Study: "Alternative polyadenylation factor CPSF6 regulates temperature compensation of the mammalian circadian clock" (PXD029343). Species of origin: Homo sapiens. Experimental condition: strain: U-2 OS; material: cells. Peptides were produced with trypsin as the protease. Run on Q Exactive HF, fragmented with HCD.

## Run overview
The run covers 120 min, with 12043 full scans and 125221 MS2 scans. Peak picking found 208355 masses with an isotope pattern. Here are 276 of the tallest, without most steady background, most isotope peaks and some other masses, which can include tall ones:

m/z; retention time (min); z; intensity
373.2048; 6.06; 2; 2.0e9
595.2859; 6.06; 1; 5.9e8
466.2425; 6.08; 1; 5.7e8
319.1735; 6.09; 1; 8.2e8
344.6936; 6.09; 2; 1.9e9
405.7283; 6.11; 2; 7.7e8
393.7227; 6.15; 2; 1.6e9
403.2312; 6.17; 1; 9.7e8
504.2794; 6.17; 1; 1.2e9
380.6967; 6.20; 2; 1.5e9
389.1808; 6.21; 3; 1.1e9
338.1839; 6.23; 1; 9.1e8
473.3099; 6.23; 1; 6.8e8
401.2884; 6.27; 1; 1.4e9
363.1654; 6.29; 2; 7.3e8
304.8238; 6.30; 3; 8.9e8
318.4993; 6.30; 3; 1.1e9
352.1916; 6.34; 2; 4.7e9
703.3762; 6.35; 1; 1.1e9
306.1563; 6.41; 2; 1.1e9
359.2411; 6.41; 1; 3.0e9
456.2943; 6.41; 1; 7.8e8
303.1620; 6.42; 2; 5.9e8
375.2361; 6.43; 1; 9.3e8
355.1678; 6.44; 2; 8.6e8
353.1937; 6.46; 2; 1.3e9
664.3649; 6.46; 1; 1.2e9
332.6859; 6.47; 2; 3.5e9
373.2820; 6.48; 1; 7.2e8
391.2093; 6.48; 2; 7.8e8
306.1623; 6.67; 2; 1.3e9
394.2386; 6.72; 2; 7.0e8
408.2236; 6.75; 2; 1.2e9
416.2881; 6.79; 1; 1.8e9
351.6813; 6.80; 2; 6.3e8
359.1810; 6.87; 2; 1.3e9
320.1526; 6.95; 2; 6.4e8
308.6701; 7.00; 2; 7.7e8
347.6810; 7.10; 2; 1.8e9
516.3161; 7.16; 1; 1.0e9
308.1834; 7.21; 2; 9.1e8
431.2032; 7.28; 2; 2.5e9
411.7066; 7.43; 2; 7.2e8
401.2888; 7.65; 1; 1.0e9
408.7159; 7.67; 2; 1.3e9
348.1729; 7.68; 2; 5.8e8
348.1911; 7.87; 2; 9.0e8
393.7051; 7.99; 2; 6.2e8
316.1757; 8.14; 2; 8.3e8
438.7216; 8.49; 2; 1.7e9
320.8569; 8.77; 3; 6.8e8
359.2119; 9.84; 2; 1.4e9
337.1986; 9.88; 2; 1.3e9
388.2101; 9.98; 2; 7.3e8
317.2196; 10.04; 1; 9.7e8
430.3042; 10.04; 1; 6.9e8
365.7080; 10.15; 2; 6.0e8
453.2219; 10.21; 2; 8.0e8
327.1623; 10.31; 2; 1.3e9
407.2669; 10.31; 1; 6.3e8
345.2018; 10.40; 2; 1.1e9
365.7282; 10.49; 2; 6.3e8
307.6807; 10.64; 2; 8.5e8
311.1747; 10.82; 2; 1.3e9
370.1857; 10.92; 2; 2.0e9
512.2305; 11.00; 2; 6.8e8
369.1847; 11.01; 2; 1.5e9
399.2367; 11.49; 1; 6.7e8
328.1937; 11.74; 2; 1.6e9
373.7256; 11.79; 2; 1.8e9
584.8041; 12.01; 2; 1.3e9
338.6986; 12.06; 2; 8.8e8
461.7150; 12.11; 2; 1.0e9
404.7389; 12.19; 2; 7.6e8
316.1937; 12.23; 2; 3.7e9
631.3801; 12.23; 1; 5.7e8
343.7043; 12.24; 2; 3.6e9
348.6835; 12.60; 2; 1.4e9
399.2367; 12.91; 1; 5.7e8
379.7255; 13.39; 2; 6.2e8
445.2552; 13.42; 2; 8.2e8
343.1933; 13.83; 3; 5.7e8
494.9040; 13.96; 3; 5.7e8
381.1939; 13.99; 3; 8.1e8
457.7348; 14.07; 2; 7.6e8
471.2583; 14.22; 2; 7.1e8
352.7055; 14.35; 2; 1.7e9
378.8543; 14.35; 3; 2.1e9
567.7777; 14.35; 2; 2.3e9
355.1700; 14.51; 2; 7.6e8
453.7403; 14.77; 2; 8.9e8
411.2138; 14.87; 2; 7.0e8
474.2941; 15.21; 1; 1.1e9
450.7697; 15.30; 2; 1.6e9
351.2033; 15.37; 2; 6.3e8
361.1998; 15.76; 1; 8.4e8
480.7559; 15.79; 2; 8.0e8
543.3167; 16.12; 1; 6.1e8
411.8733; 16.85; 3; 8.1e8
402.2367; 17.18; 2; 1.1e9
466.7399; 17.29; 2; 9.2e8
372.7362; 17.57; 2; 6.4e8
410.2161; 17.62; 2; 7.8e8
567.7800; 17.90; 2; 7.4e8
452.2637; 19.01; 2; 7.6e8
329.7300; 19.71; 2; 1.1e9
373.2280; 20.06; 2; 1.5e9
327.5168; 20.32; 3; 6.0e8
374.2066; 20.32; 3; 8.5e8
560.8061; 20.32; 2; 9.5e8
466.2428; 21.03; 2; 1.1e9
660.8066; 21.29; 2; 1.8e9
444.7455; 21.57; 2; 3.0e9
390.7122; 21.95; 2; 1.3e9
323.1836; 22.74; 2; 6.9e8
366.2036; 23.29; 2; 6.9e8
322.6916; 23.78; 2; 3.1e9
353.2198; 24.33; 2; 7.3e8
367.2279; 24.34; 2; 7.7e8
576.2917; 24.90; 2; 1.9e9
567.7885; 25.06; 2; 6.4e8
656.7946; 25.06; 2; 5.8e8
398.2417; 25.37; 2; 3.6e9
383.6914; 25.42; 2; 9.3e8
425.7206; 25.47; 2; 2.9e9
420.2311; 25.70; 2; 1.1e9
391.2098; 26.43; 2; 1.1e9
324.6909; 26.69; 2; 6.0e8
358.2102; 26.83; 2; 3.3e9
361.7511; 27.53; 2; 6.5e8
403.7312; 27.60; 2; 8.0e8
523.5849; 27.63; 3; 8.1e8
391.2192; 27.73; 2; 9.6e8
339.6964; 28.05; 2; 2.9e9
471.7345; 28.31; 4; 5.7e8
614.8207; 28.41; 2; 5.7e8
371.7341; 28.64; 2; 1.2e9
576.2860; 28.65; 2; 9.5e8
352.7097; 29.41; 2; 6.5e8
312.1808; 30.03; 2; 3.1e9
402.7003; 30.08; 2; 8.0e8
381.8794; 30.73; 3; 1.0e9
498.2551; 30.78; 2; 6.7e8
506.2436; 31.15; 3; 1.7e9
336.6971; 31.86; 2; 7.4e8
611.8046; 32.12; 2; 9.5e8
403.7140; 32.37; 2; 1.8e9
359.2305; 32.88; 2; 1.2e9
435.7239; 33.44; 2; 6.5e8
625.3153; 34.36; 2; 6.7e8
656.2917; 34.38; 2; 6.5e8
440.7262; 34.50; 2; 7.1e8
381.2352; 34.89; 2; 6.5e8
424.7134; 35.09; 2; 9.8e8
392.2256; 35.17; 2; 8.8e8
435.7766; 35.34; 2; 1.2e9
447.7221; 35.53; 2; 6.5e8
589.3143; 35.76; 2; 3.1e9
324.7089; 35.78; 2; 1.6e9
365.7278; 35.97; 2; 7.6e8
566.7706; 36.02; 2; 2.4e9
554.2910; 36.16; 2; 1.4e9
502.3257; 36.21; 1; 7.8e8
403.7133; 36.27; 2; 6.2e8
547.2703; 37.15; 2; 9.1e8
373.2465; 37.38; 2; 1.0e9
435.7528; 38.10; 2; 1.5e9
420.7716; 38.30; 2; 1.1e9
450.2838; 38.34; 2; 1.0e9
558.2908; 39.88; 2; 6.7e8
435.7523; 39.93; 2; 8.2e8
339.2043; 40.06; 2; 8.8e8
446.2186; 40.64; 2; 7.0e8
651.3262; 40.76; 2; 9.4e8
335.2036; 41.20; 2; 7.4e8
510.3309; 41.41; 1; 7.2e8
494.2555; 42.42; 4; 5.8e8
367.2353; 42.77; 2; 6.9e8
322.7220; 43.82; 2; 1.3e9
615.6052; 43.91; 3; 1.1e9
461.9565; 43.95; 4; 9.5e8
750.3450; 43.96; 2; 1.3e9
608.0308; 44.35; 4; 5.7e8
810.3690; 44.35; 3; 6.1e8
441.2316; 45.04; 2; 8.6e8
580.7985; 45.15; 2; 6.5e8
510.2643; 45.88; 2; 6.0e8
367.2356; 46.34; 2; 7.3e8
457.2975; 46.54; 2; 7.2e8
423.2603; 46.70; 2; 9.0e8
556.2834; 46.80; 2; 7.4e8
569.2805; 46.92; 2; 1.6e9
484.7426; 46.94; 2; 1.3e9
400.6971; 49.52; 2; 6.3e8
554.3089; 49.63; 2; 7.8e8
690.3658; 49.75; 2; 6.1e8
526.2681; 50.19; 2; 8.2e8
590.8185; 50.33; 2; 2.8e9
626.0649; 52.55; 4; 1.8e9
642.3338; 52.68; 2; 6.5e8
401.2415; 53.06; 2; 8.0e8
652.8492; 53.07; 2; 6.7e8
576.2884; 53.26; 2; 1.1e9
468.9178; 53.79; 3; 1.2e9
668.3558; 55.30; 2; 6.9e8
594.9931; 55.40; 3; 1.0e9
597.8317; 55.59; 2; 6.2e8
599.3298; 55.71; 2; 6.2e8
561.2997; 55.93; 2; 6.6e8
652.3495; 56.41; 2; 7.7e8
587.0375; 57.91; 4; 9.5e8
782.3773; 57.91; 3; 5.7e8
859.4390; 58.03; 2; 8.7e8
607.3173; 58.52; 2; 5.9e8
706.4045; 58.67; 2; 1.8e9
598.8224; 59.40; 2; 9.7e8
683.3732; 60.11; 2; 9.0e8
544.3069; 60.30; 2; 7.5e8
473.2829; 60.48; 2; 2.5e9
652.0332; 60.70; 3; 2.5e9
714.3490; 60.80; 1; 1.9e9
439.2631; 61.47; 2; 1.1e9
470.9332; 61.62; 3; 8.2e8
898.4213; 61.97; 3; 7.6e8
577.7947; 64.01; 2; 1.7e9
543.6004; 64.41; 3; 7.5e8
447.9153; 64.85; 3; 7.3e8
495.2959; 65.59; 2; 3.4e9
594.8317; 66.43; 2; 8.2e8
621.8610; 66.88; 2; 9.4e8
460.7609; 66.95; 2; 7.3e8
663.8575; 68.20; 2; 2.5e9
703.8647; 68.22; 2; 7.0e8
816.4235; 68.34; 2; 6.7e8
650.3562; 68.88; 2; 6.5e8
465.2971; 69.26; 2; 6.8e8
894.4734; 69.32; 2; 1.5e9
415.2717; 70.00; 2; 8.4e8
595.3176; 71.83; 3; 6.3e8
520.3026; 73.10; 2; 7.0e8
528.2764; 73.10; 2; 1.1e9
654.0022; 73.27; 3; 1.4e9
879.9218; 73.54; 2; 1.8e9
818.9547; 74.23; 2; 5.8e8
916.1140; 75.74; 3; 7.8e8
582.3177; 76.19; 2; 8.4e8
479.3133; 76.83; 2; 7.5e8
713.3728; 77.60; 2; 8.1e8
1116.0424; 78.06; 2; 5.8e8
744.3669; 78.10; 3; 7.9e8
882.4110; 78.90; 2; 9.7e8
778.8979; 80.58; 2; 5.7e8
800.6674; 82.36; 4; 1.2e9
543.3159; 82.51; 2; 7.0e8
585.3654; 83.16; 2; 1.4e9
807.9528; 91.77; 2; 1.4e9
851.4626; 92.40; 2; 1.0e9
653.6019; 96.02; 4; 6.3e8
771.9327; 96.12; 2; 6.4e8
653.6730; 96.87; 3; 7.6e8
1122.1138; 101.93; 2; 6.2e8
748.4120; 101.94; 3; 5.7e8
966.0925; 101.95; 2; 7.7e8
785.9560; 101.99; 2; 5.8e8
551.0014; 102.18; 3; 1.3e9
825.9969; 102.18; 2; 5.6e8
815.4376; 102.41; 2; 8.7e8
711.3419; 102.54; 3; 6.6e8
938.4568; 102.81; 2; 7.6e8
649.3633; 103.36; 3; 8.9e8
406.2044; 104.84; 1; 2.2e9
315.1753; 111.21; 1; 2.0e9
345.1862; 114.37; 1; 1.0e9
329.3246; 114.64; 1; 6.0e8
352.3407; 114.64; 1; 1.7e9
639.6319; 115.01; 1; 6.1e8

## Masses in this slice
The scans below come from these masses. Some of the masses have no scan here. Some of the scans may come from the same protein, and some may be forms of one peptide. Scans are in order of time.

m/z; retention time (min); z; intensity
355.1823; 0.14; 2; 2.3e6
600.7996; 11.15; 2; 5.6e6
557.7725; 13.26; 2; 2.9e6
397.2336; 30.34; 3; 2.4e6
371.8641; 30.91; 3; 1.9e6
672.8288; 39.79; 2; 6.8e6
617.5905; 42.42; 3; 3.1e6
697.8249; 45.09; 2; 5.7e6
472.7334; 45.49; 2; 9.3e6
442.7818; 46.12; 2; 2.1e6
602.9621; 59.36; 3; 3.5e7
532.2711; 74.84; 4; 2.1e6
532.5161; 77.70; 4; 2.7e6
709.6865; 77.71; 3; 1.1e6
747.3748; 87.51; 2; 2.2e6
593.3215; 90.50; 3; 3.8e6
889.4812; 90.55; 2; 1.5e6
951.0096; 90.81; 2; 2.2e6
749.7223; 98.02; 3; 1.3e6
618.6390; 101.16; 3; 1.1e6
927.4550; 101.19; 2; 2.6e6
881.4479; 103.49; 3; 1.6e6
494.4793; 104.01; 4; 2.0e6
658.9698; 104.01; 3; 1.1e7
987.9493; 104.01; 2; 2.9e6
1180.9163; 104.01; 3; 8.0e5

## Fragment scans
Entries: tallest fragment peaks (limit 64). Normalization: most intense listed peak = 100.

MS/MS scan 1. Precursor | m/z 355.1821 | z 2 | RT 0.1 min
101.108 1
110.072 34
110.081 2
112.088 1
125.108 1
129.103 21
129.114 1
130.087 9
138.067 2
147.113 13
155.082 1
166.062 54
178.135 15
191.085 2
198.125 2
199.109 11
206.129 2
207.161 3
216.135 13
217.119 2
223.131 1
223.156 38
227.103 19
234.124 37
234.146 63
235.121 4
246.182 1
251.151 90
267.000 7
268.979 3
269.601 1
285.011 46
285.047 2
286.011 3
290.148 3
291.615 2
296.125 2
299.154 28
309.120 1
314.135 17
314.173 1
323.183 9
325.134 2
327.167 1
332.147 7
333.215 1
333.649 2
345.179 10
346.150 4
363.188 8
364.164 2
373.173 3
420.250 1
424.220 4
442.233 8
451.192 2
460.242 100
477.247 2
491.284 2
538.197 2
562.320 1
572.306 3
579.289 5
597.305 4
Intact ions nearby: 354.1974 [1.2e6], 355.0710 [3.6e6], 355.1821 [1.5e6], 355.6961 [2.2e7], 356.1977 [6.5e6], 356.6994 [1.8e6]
Proposed sequence: MSGTVSK
ID confidence: 0.55
Other possibilities: none close
Marked peaks:
- y(2), 234.15
- y(1)-18, 129.10
- y(2)-18, 216.14
- y(1), 147.11
- y(1)-17, 130.09
- a(2), 191.09
- y(5), 491.28
- y(2)-17, 217.12
- imm K, 101.11
- y(3), 333.22

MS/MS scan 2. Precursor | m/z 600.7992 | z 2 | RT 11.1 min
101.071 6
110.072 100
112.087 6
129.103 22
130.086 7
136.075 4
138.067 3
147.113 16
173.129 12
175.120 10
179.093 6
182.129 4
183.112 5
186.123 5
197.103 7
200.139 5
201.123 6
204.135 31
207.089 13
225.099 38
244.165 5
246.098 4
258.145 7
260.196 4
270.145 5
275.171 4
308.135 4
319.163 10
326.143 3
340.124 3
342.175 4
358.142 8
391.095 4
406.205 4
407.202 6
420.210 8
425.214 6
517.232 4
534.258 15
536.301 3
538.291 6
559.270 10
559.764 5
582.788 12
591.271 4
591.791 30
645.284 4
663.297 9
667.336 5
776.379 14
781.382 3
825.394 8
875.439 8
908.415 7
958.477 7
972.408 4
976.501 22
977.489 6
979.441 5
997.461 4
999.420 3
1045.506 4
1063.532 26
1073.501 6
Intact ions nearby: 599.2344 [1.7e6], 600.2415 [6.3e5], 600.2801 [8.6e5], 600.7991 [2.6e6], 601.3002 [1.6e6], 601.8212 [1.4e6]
Proposed sequence: HSTVLENTDGK
ID confidence: 0.99
Other possibilities: none close
Source protein: Melanotransferrin (MELTF, P08582)
Marked peaks:
- imm H, 110.07
- b(2), 225.10
- y(2), 204.14
- parent-18^2, 591.79
- y(10), 1063.53
- y(1)-18, 129.10
- y(9), 976.50
- y(1), 147.11
- y(5), 534.26
- y(7), 776.38
- b(2)-18, 207.09
- internal TV-28, 173.13
- y(3), 319.16
- y(6), 663.30
- y(8), 875.44
- y(4), 420.21
- y(9)-18, 958.48
- a(2), 197.10
- y(1)-17, 130.09
- internal TV, 201.12
- b(4)-18, 407.20
- b(4), 425.21
- b(5), 538.29
- internal TV-18, 183.11
- b(9)-18, 979.44
- y(2)-18, 186.12
- b(6), 667.34
- y(6)-18, 645.28
- b(9), 997.46
- b(3)-18, 308.14
- y(10)-18, 1045.51
- y(5)-17, 517.23
- b(7), 781.38
- b(3), 326.14

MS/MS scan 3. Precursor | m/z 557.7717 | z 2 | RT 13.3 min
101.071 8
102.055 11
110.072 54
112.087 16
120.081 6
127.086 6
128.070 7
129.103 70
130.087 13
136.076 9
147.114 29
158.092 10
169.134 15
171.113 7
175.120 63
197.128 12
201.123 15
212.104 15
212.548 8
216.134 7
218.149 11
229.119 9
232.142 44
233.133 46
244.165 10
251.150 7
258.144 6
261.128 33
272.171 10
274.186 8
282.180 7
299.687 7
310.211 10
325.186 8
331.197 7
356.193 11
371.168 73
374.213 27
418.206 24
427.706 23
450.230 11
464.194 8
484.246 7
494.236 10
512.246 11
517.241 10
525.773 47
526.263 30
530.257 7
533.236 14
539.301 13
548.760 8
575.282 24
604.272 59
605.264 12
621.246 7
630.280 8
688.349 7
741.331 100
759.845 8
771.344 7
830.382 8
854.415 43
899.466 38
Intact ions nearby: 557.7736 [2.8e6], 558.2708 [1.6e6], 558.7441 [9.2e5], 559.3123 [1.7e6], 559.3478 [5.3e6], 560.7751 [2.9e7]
Proposed sequence: M(ox)LIHADQDR
ID confidence: 0.99
Other possibilities: none close
Source protein: Coatomer subunit beta (COPB1, P53618)
Marked peaks:
- y(6), 741.33
- y(6)^2, 371.17
- y(1), 175.12
- y(5), 604.27
- imm H, 110.07
- parent-64^2, 525.77
- a(2), 233.13
- y(7), 854.42
- b(2), 261.13
- b(3), 374.21
- y(3), 418.21
- imm R-17, 112.09
- y(4), 533.24
- b(2)-64, 197.13
- y(1)-17, 158.09
- imm Q, 101.07
- internal IH, 251.15

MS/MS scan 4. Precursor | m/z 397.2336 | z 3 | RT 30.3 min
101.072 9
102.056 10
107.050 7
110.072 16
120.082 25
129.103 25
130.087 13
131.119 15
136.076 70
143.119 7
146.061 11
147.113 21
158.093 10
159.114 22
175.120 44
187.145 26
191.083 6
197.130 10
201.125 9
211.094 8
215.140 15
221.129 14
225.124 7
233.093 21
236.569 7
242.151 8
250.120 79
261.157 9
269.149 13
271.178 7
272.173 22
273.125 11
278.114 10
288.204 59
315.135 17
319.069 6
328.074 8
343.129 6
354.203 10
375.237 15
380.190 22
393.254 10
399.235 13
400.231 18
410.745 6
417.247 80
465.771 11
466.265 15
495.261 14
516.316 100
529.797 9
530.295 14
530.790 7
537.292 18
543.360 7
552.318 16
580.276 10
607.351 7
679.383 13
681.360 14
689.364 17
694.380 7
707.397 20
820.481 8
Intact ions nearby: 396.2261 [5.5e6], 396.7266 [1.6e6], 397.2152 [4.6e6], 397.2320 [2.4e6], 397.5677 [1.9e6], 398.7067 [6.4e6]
Proposed sequence: LQQLGLHQPR
ID confidence: 0.99
Other possibilities: none close
Source protein: ATP-dependent RNA helicase DDX51 (DDX51, Q8N8A6)
Marked peaks:
- y(1), 175.12
- y(2), 272.17
- y(6), 707.40
- y(4), 537.29
- y(3), 400.23
- imm H, 110.07
- b(4)-17, 466.27
- y(9)-17^2, 530.30
- y(4)^2, 269.15
- y(1)-17, 158.09
- y(6)^2, 354.20
- imm Q, 101.07
- y(7), 820.48
- b(2), 242.15
- b(2)-17, 225.12
- y(7)^2, 410.75

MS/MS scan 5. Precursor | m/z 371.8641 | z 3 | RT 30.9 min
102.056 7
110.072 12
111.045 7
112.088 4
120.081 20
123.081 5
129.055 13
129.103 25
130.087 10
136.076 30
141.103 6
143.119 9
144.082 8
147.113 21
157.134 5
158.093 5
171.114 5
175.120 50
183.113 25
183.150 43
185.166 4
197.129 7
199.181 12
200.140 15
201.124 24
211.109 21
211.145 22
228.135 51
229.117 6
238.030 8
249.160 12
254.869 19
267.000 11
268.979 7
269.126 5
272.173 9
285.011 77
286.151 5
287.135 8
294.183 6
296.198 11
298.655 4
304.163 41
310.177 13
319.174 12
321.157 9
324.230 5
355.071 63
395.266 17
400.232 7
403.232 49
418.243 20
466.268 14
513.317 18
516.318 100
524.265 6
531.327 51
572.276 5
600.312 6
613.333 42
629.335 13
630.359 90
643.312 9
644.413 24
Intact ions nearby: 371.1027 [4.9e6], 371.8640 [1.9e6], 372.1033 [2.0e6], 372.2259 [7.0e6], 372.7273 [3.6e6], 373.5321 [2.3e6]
Proposed sequence: LLGEIM(ox)EHR
ID confidence: 0.55
Other possibilities: LLGEIM(ox)HER, 0.05
Two adjacent residues could be the other way round.
Source protein: Structural maintenance of chromosomes protein 6 (SMC6, Q96SB8), if the peptide is right
Marked peaks (first sequence):
- y(1), 175.12
- a(2), 199.18
- imm H, 110.07
- imm E, 102.06
- y(1)-17, 158.09
- imm R-17, 112.09

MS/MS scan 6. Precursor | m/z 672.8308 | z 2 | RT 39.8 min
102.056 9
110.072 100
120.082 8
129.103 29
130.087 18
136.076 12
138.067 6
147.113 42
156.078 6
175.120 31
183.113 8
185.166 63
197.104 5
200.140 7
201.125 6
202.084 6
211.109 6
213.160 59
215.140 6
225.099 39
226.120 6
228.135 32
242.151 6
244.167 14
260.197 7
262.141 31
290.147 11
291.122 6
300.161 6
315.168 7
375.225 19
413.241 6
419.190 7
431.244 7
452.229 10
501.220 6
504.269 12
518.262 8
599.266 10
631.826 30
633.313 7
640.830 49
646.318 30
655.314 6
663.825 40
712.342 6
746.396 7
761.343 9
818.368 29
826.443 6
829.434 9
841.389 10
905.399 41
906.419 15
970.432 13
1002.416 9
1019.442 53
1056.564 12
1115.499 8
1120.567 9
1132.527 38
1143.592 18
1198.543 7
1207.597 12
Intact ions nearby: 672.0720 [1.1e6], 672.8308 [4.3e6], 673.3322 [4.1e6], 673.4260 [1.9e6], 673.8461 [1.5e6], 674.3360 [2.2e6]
Proposed sequence: HSNLM(ox)LEELDK
ID confidence: 0.99
Other possibilities: none close
Source protein: Band 4.1-like protein 2 (EPB41L2, O43491)
Marked peaks:
- imm H, 110.07
- parent-64^2, 640.83
- y(1), 147.11
- parent-18^2, 663.83
- b(2), 225.10
- y(2), 262.14
- y(1)-18, 129.10
- y(3), 375.23
- y(1)-17, 130.09
- y(10)-64, 1143.59
- b(8), 970.43
- y(9)-64, 1056.56
- y(10), 1207.60
- y(4), 504.27
- b(4), 452.23
- b(5), 599.27
- b(7), 841.39
- imm E, 102.06
- y(9), 1120.57
- y(7)-64, 829.43
- y(5), 633.31
- b(10), 1198.54
- y(6), 746.40
- internal SNL, 315.17
- b(6), 712.34
- a(2), 197.10

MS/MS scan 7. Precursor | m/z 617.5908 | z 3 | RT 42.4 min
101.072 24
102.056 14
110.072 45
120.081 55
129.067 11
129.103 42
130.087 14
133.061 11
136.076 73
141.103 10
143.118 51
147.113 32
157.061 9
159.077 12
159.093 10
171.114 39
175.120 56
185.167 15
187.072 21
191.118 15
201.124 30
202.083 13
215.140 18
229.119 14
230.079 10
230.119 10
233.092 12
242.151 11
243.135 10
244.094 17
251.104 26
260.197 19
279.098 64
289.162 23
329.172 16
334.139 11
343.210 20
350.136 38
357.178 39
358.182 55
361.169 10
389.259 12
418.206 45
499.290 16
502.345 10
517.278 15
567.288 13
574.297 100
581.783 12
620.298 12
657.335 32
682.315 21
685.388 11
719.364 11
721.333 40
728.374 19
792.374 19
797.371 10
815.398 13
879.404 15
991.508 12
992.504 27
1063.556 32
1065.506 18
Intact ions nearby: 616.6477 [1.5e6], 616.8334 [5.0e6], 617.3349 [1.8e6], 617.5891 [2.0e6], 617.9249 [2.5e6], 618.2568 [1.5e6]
Proposed sequence: YDAFGEDSSSAM(ox)GVENR
ID confidence: 0.99
Other possibilities: none close
Source protein: Nucleolar protein 58 (NOP58, Q9Y2X3)
Marked peaks:
- y(5), 574.30
- imm Y, 136.08
- b(2), 279.10
- y(1), 175.12
- imm F, 120.08
- y(3), 418.21
- y(6), 721.33
- b(3), 350.14
- y(6)-64, 657.34
- a(2), 251.10
- y(2), 289.16
- y(7), 792.37
- y(7)-64, 728.37
- y(6)-64^2, 329.17
- y(4), 517.28
- y(8), 879.40
- imm E, 102.06
- internal DAF, 334.14
- y(6)^2, 361.17

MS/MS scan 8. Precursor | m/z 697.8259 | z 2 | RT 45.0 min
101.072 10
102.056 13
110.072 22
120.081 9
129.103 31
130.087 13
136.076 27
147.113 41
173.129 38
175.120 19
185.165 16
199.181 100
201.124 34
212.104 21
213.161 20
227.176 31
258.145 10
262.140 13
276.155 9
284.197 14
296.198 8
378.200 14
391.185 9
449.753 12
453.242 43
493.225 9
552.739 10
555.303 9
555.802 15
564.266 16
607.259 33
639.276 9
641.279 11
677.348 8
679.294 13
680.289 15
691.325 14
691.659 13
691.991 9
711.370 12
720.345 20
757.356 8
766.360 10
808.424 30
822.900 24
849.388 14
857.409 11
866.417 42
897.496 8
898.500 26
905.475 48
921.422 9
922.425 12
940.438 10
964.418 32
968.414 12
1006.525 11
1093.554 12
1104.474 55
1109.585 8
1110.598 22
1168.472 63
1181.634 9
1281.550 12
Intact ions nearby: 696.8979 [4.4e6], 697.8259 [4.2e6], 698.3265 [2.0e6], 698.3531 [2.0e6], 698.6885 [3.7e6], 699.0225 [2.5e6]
Proposed sequence: ILGM(ox)DELSEEDK
ID confidence: 0.99
Other possibilities: none close
Source protein: ATP synthase F(1) complex subunit beta, mitochondrial (ATP5F1B, P06576)
Marked peaks:
- a(2), 199.18
- y(10), 1168.47
- y(10)-64, 1104.47
- y(1), 147.11
- y(5), 607.26
- y(8), 964.42
- y(1)-18, 129.10
- b(2), 227.18
- y(6), 720.35
- b(3), 284.20
- y(7), 849.39
- y(1)-17, 130.09
- y(2), 262.14
- imm E, 102.06
- y(11), 1281.55
- b(8)-18, 857.41
- y(11)^2, 641.28
- y(3), 391.19

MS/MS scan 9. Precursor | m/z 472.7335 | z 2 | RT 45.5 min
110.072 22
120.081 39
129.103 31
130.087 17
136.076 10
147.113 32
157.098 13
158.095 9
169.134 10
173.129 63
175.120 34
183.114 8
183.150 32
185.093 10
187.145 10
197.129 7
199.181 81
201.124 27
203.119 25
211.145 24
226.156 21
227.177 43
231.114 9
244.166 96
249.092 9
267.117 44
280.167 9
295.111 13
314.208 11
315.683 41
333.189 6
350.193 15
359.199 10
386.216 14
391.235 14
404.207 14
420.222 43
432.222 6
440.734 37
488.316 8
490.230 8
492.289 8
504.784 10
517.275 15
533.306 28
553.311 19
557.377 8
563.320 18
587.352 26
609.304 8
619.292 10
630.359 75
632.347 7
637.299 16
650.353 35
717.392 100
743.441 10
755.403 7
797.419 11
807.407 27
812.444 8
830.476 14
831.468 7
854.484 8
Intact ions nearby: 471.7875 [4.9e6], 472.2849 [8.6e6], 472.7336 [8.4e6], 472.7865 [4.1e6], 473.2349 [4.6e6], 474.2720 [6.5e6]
Proposed sequence: M(ox)FSATFPK
ID confidence: 0.99
Other possibilities: none close
Source protein: ATP-dependent RNA helicase DDX3X (DDX3X, O00571) (or a close relative)
Marked peaks:
- y(2), 244.17
- a(2), 267.12
- imm F, 120.08
- parent-64^2, 440.73
- y(6), 650.35
- y(1), 147.11
- y(1)-18, 129.10
- y(2)-18, 226.16
- y(5), 563.32
- y(1)-17, 130.09
- b(6)-64, 637.30
- y(3), 391.24
- b(2), 295.11
- y(7), 797.42
- b(2)-64, 231.11
- b(5)-64, 490.23
- y(6)-18, 632.35

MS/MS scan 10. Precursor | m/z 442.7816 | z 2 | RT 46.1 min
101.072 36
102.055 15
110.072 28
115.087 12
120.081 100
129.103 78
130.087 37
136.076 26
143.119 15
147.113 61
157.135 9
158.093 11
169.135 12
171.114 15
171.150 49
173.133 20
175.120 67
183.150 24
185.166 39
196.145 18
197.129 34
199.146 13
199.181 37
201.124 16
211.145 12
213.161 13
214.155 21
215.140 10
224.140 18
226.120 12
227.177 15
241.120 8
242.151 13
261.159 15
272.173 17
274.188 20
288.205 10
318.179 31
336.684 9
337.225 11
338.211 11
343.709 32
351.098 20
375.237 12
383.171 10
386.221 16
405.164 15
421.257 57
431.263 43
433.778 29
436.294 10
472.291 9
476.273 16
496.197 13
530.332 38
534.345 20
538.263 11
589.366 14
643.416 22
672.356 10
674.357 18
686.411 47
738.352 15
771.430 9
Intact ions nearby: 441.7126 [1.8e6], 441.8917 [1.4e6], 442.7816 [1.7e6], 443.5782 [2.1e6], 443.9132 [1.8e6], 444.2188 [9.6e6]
Proposed sequence: QLIVLGNK
ID confidence: 0.99
Other possibilities: none close
Source protein: Nitric oxide-associated protein 1 (NOA1, Q8NC60)
Marked peaks:
- y(1)-18, 129.10
- y(1), 147.11
- y(4), 431.26
- y(5), 530.33
- y(1)-17, 130.09
- a(1), 101.07
- y(3), 318.18
- parent-18^2, 433.78
- y(6), 643.42
- a(2), 214.16
- b(2)-18, 224.14
- y(2), 261.16
- b(2), 242.15
- b(3)-18, 337.23
- b(3)-17, 338.21
- b(4)-18, 436.29

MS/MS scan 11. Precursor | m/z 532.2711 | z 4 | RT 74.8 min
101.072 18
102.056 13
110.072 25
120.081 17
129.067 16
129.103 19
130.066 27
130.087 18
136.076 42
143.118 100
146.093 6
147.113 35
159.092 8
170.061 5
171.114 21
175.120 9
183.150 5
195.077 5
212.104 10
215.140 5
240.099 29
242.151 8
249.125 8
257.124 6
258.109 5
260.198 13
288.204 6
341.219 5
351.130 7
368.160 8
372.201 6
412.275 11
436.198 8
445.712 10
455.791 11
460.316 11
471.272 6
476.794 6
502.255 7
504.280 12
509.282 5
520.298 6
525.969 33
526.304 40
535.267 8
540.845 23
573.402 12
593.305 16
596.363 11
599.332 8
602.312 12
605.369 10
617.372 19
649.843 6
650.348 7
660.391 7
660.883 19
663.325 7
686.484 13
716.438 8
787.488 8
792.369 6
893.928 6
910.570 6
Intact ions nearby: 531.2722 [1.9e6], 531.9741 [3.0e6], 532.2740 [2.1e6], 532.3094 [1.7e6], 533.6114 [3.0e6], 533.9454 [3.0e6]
Proposed sequence: GIGIENIHYLNDGLWHM(ox)K
ID confidence: 0.60
Other possibilities: none close
Source protein: Malignant T-cell-amplified sequence 1 (MCTS1, Q9ULC4) (or a close relative), if the peptide is right
Marked peaks:
- a(2), 143.12
- imm Y, 136.08
- y(1), 147.11
- imm H, 110.07
- b(2), 171.11
- y(1)-18, 129.10
- y(1)-17, 130.09
- imm E, 102.06
- imm W, 159.09
- b(4), 341.22
Another precursor seems to contribute: IQVWLYEQVNM(ox)R/3 at m/z 532.28, with y(1) 175.12, b(2) 242.15, y(3) 436.20, y(4) 535.27, y(5) 663.33, y(6) 792.37

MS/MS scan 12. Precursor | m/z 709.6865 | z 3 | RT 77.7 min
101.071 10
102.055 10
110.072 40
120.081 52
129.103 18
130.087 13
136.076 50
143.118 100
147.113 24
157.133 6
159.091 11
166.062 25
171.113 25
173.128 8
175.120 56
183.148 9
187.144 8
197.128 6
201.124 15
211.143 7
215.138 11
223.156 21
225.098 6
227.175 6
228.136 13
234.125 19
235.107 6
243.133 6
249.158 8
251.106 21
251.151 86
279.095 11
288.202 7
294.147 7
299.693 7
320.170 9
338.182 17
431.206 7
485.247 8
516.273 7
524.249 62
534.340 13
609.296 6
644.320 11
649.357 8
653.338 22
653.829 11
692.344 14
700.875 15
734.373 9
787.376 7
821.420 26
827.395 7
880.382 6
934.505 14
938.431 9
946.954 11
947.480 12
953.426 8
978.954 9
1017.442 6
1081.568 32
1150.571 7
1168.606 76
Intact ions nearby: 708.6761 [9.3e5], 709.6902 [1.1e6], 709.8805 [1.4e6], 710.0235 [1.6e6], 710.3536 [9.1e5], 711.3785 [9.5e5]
Proposed sequence: GIGIENIHYLN(deam)DGLWHM(ox)K
ID confidence: 0.50
Other possibilities: none close
Source protein: Malignant T-cell-amplified sequence 1 (MCTS1, Q9ULC4) (or a close relative), if the peptide is right
Marked peaks:
- a(2), 143.12
- imm Y, 136.08
- imm H, 110.07
- b(2), 171.11
- y(1), 147.11
- y(1)-18, 129.10
- y(1)-17, 130.09
- b(3), 228.14
- imm W, 159.09
- imm E, 102.06
- y(16)^2, 978.95
- y(3), 431.21
- y(2), 294.15
- y(8), 1017.44

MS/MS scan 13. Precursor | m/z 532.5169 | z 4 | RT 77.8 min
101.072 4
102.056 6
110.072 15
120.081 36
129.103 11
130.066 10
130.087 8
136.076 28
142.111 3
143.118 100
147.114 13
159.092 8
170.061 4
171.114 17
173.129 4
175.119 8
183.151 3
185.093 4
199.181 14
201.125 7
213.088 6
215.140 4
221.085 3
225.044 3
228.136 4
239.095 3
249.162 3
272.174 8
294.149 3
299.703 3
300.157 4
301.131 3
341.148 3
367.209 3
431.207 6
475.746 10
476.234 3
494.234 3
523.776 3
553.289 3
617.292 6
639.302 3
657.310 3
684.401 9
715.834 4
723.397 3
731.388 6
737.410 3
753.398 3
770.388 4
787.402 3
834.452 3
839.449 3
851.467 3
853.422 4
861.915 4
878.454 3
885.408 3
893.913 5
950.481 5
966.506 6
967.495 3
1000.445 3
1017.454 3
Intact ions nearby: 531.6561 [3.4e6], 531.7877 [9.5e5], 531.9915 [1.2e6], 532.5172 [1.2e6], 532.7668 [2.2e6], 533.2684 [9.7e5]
Proposed sequence: GIGIENIHYLN(deam)DGLWHM(ox)K
ID confidence: 0.95
Other possibilities: none close
Source protein: Malignant T-cell-amplified sequence 1 (MCTS1, Q9ULC4) (or a close relative)
Marked peaks:
- a(2), 143.12
- imm Y, 136.08
- b(2), 171.11
- imm H, 110.07
- y(1), 147.11
- y(1)-18, 129.10
- imm W, 159.09
- y(1)-17, 130.09
- imm E, 102.06
- y(3), 431.21
- y(4), 617.29
- y(14)^2, 893.91
- y(11)^2, 715.83
- b(3), 228.14
- internal GIE, 300.16
- y(14)-64^2, 861.92
- y(7)-17, 885.41
- y(6)-64, 723.40
- y(8), 1017.45
- y(2), 294.15
- internal HY, 301.13
- y(4)-64, 553.29
- y(3)-64, 367.21
- b(8), 834.45
- y(6), 787.40

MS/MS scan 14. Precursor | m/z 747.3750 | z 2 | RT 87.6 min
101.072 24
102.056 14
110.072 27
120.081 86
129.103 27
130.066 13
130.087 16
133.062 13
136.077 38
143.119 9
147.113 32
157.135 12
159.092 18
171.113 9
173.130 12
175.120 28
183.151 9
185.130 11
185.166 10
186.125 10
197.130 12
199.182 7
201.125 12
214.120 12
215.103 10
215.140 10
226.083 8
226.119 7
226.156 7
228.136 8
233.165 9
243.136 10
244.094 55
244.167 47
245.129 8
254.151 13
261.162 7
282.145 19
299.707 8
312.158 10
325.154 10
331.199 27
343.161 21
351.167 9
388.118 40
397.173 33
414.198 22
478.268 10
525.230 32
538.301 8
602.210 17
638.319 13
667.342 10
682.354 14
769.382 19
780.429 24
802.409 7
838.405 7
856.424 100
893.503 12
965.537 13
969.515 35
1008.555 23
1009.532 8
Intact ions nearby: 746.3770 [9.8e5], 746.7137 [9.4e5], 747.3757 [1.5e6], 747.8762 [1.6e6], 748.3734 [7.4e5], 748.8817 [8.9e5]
Proposed sequence: (pyro)-QAVDQISSGFFSPK
ID confidence: 0.99
Other possibilities: none close
Source protein: Glycogen phosphorylase, brain form (PYGB, P11216)
Marked peaks:
- y(8), 856.42
- imm F, 120.08
- internal DQ, 244.09
- y(2), 244.17
- y(9), 969.52
- b(4), 397.17
- b(5), 525.23
- y(1), 147.11
- y(1)-18, 129.10
- y(3), 331.20
- imm Q, 101.07
- internal AVDQ, 414.20
- internal VDQ, 343.16
- b(3), 282.15
- y(7), 769.38
- y(1)-17, 130.09
- y(6), 682.35
- b(6), 638.32
- a(3), 254.15
- internal IS, 201.13
- internal IS-28, 173.13
- y(4), 478.27
- internal VD, 215.10
- internal AV-28, 143.12
- internal AV, 171.11
- y(2)-18, 226.16
- y(8)-18, 838.41

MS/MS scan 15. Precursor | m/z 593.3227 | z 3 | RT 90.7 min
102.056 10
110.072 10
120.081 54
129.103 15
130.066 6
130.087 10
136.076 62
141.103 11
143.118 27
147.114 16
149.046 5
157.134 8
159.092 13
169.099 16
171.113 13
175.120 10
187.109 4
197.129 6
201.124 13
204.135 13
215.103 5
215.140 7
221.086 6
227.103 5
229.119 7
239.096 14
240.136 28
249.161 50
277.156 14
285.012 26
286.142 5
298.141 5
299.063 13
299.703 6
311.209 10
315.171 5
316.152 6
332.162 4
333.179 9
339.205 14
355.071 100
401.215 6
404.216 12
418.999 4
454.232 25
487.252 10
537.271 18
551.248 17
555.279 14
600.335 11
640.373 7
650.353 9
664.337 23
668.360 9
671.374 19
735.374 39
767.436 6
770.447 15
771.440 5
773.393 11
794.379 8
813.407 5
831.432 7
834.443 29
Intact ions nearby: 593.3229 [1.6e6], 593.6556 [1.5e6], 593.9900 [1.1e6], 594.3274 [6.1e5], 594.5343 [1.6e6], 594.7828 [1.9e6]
Proposed sequence: LYPAAVDTIVAIM(ox)AEGK
ID confidence: 0.99
Other possibilities: none close
Source protein: Malignant T-cell-amplified sequence 1 (MCTS1, Q9ULC4)
Marked peaks:
- imm Y, 136.08
- a(2), 249.16
- y(7), 735.37
- y(8), 834.44
- internal PAA, 240.14
- internal PAAVD, 454.23
- y(6), 664.34
- y(7)-64, 671.37
- y(5), 551.25
- y(1), 147.11
- y(1)-18, 129.10
- y(8)-64, 770.45
- b(2), 277.16
- internal PAAVDT, 555.28
- internal PAAV, 339.21
- y(2), 204.14
- y(4), 404.22
- y(6)-64, 600.34
- imm E, 102.06
- y(1)-17, 130.09
- y(5)-64, 487.25
- y(3), 333.18
- b(8), 831.43
- y(3)-17, 316.15
- internal AVD, 286.14
- y(3)-18, 315.17
- y(2)-17, 187.11
- internal YPA, 332.16

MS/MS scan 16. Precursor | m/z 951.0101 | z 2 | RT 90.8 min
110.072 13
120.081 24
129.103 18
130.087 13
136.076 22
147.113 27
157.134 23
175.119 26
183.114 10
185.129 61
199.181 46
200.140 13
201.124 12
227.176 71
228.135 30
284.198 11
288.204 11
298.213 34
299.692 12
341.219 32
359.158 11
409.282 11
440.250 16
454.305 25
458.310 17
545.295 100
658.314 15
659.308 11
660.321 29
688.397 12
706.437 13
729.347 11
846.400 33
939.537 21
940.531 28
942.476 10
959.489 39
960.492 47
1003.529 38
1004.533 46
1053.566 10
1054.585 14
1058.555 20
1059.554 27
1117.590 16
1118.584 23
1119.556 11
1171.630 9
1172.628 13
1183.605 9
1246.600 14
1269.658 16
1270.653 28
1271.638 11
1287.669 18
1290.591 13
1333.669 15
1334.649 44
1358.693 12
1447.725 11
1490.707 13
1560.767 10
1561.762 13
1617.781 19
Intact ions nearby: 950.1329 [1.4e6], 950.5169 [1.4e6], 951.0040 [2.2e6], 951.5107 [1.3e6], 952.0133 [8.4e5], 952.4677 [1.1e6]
Proposed sequence: unidentified

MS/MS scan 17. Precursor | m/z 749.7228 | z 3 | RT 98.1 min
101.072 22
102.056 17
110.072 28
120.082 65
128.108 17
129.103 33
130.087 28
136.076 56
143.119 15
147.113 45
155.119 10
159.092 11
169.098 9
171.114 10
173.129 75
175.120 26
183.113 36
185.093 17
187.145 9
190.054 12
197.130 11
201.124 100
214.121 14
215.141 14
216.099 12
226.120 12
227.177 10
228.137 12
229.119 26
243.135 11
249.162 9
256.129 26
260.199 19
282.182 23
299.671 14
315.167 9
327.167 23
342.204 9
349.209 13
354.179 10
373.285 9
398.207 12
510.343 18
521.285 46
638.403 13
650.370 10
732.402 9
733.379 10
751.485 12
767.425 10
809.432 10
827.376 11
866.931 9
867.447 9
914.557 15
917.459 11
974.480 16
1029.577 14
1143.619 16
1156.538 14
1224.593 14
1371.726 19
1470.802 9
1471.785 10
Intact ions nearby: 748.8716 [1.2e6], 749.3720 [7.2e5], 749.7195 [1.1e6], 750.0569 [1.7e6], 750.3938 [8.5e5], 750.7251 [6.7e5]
Proposed sequence: VTVNTN(deam)M(ox)VDLNDYLQHILK
ID confidence: 0.95
Other possibilities: none close
Source protein: Coatomer subunit beta (COPB1, P53618)
Marked peaks:
- b(2), 201.12
- a(2), 173.13
- imm Y, 136.08
- y(1), 147.11
- b(2)-18, 183.11
- y(1)-18, 129.10
- y(1)-17, 130.09
- imm H, 110.07
- internal DL, 229.12
- b(3)-18, 282.18
- imm Q, 101.07
- y(11), 1371.73
- y(2), 260.20
- y(4), 510.34
- y(16)^2, 974.48
- y(9), 1143.62
- y(7), 914.56
- y(8), 1029.58
- internal VN, 214.12
- y(5), 638.40
- internal LN, 228.14
- y(6), 751.49
- internal NT, 216.10
- y(15)^2, 917.46
- y(13)^2, 809.43
- internal IL, 227.18
- y(14)^2, 866.93
- y(3), 373.29
- y(12), 1470.80
- internal TVN, 315.17
- y(3)^2, 187.15

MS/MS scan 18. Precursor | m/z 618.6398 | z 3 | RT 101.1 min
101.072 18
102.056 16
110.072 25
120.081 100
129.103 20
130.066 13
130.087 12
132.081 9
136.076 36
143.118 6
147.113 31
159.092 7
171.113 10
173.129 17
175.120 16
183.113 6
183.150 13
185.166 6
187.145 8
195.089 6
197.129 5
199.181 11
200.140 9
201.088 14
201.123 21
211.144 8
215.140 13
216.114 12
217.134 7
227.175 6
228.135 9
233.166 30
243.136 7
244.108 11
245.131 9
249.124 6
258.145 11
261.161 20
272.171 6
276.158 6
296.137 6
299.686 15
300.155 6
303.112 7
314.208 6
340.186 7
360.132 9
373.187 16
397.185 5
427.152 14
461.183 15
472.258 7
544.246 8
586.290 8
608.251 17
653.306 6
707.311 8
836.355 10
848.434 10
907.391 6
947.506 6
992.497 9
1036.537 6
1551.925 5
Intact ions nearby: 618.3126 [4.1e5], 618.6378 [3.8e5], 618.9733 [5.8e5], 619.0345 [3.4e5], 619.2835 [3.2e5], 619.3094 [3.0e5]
Proposed sequence: FLSQPFQVAEVFTGHM(ox)
ID confidence: 0.95
Other possibilities: none close
Source protein: ATP synthase F(1) complex subunit beta, mitochondrial (ATP5F1B, P06576)
Marked peaks:
- imm F, 120.08
- a(2), 233.17
- imm H, 110.07
- b(2), 261.16
- imm Q, 101.07
- y(5), 608.25
- internal QPF, 373.19
- imm E, 102.06
- y(4), 461.18
- b(7), 848.43
- y(7), 836.36
- y(3), 360.13
- y(6), 707.31
- y(2), 303.11
- internal PFQV, 472.26
- internal VAE, 300.16
- y(8), 907.39
- y(3)-64, 296.14
- b(8), 947.51
- y(4)-64, 397.19

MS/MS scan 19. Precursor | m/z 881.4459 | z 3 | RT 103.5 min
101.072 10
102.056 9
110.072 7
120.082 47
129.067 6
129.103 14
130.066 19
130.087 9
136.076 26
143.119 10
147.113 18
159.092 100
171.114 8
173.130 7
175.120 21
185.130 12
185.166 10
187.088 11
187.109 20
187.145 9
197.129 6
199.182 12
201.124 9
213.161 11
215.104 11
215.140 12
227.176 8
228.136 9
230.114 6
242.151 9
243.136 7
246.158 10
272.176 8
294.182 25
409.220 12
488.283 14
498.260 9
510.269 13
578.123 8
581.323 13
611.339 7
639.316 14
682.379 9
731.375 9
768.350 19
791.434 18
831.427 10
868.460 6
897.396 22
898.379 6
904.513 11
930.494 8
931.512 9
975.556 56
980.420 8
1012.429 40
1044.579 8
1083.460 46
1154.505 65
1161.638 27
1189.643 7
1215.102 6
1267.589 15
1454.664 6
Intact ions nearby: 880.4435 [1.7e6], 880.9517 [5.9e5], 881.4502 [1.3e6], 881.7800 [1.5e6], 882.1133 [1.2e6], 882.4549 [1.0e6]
Proposed sequence: DVPPVPTLADIAWIAADEEETYAR
ID confidence: 0.99
Other possibilities: none close
Source protein: Mitochondrial fission regulator 1-like (MTFR1L, Q9H019)
Marked peaks:
- imm W, 159.09
- y(10), 1154.51
- y(9), 1083.46
- y(8), 1012.43
- imm Y, 136.08
- internal VPP, 294.18
- y(7), 897.40
- y(1), 175.12
- a(2), 187.11
- y(6), 768.35
- y(11), 1267.59
- y(5), 639.32
- y(4), 510.27
- y(3), 409.22
- internal TL, 215.14
- internal LA, 185.13
- b(2), 215.10
- y(2), 246.16
- internal PTLAD, 498.26
- imm E, 102.06
- internal TL-28, 187.15
- b(12), 1189.64
- internal VP, 197.13

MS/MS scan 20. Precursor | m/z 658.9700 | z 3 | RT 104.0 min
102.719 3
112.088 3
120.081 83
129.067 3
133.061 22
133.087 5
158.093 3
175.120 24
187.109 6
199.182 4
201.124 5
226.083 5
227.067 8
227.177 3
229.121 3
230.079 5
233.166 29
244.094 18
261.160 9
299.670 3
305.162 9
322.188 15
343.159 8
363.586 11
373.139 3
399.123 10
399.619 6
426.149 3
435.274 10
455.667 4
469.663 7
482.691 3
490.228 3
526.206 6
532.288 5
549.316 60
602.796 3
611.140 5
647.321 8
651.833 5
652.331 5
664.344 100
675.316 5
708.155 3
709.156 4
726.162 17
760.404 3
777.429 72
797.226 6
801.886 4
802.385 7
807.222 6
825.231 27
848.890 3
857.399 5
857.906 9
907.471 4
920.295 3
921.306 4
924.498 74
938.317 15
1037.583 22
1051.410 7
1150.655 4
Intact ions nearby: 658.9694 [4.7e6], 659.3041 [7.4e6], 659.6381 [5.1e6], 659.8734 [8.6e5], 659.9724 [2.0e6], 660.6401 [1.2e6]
Proposed sequence: DQEGQDVLLFIDNIFR, carrying an iron(III) ion in place of three protons (+52.911 Da) at an undetermined site
ID confidence: 0.90
Other possibilities: none close
Source protein: ATP synthase F(1) complex subunit beta, mitochondrial (ATP5F1B, P06576)
Marked peaks:
- y(5), 664.34
- imm F, 120.08
- y(7), 924.50
- y(6), 777.43
- y(4), 549.32
- internal LF-28, 233.17
- b(7), 825.23
- y(1), 175.12
- y(8), 1037.58
- b(2), 244.09
- b(6), 726.16
- b(8), 938.32
- y(2), 322.19
- y(3), 435.27
- y(2)-17, 305.16
- internal LF, 261.16
- y(14)-18^2 isotope, 857.91
- b(2)-17, 227.07
- y(5)-17, 647.32
- y(13)^2 isotope, 802.39
- a(7), 797.23
- b(7)-18, 807.22
- internal DN, 230.08
- y(4)-17, 532.29
- y(14)-18^2, 857.40
- internal ID-28, 201.12
- b(2)-18, 226.08
- y(9), 1150.66
- internal LL-28, 199.18
- y(7)-17, 907.47
- y(13)^2, 801.89
- internal ID, 229.12
- y(1)-17, 158.09
- internal LL, 227.18
- b(8)-18, 920.30
- y(6)-17, 760.40
- b(6)-18, 708.16
- b(3), 373.14
- imm R-17, 112.09

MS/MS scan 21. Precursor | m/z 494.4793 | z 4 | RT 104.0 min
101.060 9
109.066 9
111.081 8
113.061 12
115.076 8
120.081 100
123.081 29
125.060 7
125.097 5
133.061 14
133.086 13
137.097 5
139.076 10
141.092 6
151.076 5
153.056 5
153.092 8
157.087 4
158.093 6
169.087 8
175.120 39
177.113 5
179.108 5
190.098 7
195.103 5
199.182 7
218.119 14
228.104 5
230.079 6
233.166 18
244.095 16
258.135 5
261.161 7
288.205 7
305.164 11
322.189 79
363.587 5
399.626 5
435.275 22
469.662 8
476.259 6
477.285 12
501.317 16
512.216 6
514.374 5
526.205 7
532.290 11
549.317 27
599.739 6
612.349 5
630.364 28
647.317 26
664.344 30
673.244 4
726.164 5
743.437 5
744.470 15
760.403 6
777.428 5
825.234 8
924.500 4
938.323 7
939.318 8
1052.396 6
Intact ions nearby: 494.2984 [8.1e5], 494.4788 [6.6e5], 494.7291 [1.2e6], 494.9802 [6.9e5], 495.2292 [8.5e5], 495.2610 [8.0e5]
Same neutral mass as scan 20, in a different charge state and at about the same time. The peaks in common include that scan's b(8), y(1), y(2), y(3), y(4), y(5), y(6) and y(7).
Proposed sequence: DQEGQDVLLFIDNIFR plus an iron(III) ion in place of three protons (+52.911 Da), site not determined
ID confidence: 0.90
Other possibilities: none close
Source protein: ATP synthase F(1) complex subunit beta, mitochondrial (ATP5F1B, P06576)
Marked peaks:
- imm F, 120.08
- y(2), 322.19
- y(1), 175.12
- y(5), 664.34
- y(4), 549.32
- y(5)-17, 647.32
- y(3), 435.28
- internal LF-28, 233.17
- b(2), 244.10
- y(2)-17, 305.16
- y(4)-17, 532.29
- b(7), 825.23
- b(8) isotope, 939.32
- b(8), 938.32
- internal LF, 261.16
- y(1)-17, 158.09
- y(6)-17, 760.40
- internal DN, 230.08
- y(6), 777.43
- b(6), 726.16
- y(7), 924.50

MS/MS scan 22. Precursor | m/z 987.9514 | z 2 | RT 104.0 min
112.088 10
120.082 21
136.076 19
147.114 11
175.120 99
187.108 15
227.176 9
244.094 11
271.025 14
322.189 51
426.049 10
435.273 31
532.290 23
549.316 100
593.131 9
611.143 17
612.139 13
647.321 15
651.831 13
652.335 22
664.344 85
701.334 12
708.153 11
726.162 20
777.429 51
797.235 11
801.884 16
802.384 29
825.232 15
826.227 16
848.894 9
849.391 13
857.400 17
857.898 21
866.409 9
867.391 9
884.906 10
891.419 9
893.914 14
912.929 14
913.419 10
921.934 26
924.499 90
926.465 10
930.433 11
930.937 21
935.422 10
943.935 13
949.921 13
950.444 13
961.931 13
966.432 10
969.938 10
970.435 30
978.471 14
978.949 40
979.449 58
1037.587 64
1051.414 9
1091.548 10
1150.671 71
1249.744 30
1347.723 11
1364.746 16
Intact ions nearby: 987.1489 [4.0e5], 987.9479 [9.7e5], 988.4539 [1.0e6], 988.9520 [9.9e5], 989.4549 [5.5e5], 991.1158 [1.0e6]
The same neutral mass as scan 20, in a different charge state and at about the same time. A modification may sit on another residue here, which would move the fragments between the two sites. The peaks in common include that scan's y(2), y(3), y(4), y(5), y(6), y(7), y(8) and y(9).
Proposed sequence: DQEGQDVLLFIDNIFR and an iron(III) ion in place of three protons (+52.911 Da), position not fixed by the fragments
ID confidence: 0.90
Other possibilities: none close
Source protein: ATP synthase F(1) complex subunit beta, mitochondrial (ATP5F1B, P06576)
Marked peaks:
- y(4), 549.32
- y(1), 175.12
- y(7), 924.50
- y(5), 664.34
- y(9), 1150.67
- y(8), 1037.59
- parent-18^2 isotope, 979.45
- y(2), 322.19
- y(6), 777.43
- parent-18^2, 978.95
- y(3), 435.27
- y(10), 1249.74
- y(4)-17, 532.29
- y(15)^2 isotope, 930.94
- imm F, 120.08
- y(14)-17^2, 857.90
- b(6), 726.16
- y(14)-18^2, 857.40
- b(7) isotope, 826.23
- b(7), 825.23
- y(5)-17, 647.32
- y(15)^2, 930.43
- b(6)-18, 708.15
- a(7), 797.24
- b(2), 244.09
- imm R-17, 112.09
- b(3), 426.05
- y(14)^2, 866.41
- internal LL, 227.18

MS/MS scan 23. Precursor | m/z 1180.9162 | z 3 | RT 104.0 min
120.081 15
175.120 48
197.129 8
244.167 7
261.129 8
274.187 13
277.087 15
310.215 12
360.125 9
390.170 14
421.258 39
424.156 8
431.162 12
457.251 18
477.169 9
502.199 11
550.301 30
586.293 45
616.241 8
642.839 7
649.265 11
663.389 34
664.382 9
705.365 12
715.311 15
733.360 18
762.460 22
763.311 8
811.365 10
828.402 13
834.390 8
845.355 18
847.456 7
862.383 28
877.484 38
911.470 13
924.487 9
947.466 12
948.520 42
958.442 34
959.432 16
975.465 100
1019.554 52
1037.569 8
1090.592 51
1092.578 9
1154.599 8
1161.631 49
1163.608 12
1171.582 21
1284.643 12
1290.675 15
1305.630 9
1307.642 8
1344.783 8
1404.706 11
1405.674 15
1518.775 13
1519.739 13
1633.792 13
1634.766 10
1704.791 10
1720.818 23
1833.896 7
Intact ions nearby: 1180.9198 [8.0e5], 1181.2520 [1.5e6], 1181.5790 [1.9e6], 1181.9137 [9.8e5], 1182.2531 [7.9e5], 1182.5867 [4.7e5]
Proposed sequence: FPDM(ox)AANVIPVLM(ox)EFLSDNNEAAAADVLEFVR
ID confidence: 0.99
Other possibilities: none close
Source protein: Coatomer subunit beta (COPB1, P53618)
Marked peaks:
- b(9), 975.47
- y(9), 1019.55
- y(10), 1090.59
- y(11), 1161.63
- y(1), 175.12
- internal PVLM(ox)E, 586.29
- y(8), 948.52
- y(3), 421.26
- y(7), 877.48
- y(5), 663.39
- b(9)-17, 958.44
- y(4), 550.30
- b(8), 862.38
- y(16), 1720.82
- y(6), 762.46
- b(11), 1171.58
- internal PVLM(ox), 457.25
- internal PVLM(ox)EF, 733.36
- b(8)-17, 845.36
- internal M(ox)E, 277.09
- y(12), 1290.68
- imm F, 120.08
- internal LM(ox)E, 390.17
- b(9)-64, 911.47
- y(2), 274.19
- y(14), 1518.78
- y(15), 1633.79
- internal PDM(ox)A, 431.16
- a(9), 947.47
- internal VIP, 310.22
- internal PDM(ox)AA, 502.20
- y(13), 1404.71
- b(6), 649.27
- internal PDM(ox), 360.13
- b(7), 763.31
- internal LM(ox), 261.13
- internal PV, 197.13
- a(8), 834.39
- internal M(ox)EF, 424.16
- internal PDM(ox)AAN, 616.24
- y(17), 1833.90

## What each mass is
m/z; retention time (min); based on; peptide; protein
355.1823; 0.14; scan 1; MSGTVSK (uncertain); -
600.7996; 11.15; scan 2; HSTVLENTDGK; MELTF
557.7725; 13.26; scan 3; M(ox)LIHADQDR; COPB1
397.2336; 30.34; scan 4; LQQLGLHQPR; DDX51
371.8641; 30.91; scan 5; LLGEIM(ox)EHR (uncertain); SMC6, if the peptide is right
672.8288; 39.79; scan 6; HSNLM(ox)LEELDK; EPB41L2
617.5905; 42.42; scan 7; YDAFGEDSSSAM(ox)GVENR; NOP58
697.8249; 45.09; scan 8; ILGM(ox)DELSEEDK; ATP5F1B
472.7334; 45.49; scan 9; M(ox)FSATFPK; DDX3X (or a close relative)
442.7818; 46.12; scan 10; QLIVLGNK; NOA1
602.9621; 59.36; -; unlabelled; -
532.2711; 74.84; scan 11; GIGIENIHYLNDGLWHM(ox)K (uncertain); MCTS1 (or a close relative), if the peptide is right
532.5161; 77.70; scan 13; GIGIENIHYLN(deam)DGLWHM(ox)K; MCTS1 (or a close relative)
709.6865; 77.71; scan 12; GIGIENIHYLN(deam)DGLWHM(ox)K (uncertain); MCTS1 (or a close relative), if the peptide is right
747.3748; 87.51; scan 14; (pyro)-QAVDQISSGFFSPK; PYGB
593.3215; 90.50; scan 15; LYPAAVDTIVAIM(ox)AEGK; MCTS1
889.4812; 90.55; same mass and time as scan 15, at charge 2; LYPAAVDTIVAIM(ox)AEGK; MCTS1
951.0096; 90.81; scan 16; unlabelled; -
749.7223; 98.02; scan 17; VTVNTN(deam)M(ox)VDLNDYLQHILK; COPB1
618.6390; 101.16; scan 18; FLSQPFQVAEVFTGHM(ox); ATP5F1B
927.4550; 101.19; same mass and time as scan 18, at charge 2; FLSQPFQVAEVFTGHM(ox); ATP5F1B
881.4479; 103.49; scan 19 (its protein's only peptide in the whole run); DVPPVPTLADIAWIAADEEETYAR; MTFR1L (rests on one peptide)
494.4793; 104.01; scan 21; DQEGQDVLLFIDNIFR with an iron(III) ion in place of three protons (+52.911 Da) (unlocalised); ATP5F1B
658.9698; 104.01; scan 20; DQEGQDVLLFIDNIFR + an iron(III) ion in place of three protons (+52.911 Da) (site open); ATP5F1B
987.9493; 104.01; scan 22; DQEGQDVLLFIDNIFR + an iron(III) ion in place of three protons (+52.911 Da) (site open); ATP5F1B
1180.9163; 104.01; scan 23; FPDM(ox)AANVIPVLM(ox)EFLSDNNEAAAADVLEFVR; COPB1

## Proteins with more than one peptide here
- Scans 3, 17 and 23: 3 peptides of Coatomer subunit beta (COPB1, P53618). These scans cover residues 196-204, 394-425 and 853-871 of its 953 residues.
- Scans 8, 18, 20, 21 and 22: 3 peptides of ATP synthase F(1) complex subunit beta, mitochondrial (ATP5F1B, P06576). These scans cover residues 295-310, 440-451 and 463-478 of its 529 residues.
- Scans 13 and 15: 2 peptides of Malignant T-cell-amplified sequence 1 (MCTS1, Q9ULC4). These scans cover residues 123-139 and 161-178 of its 181 residues. 1 of the peptides could also come from a close relative. Scans 11 and 12 may belong here too.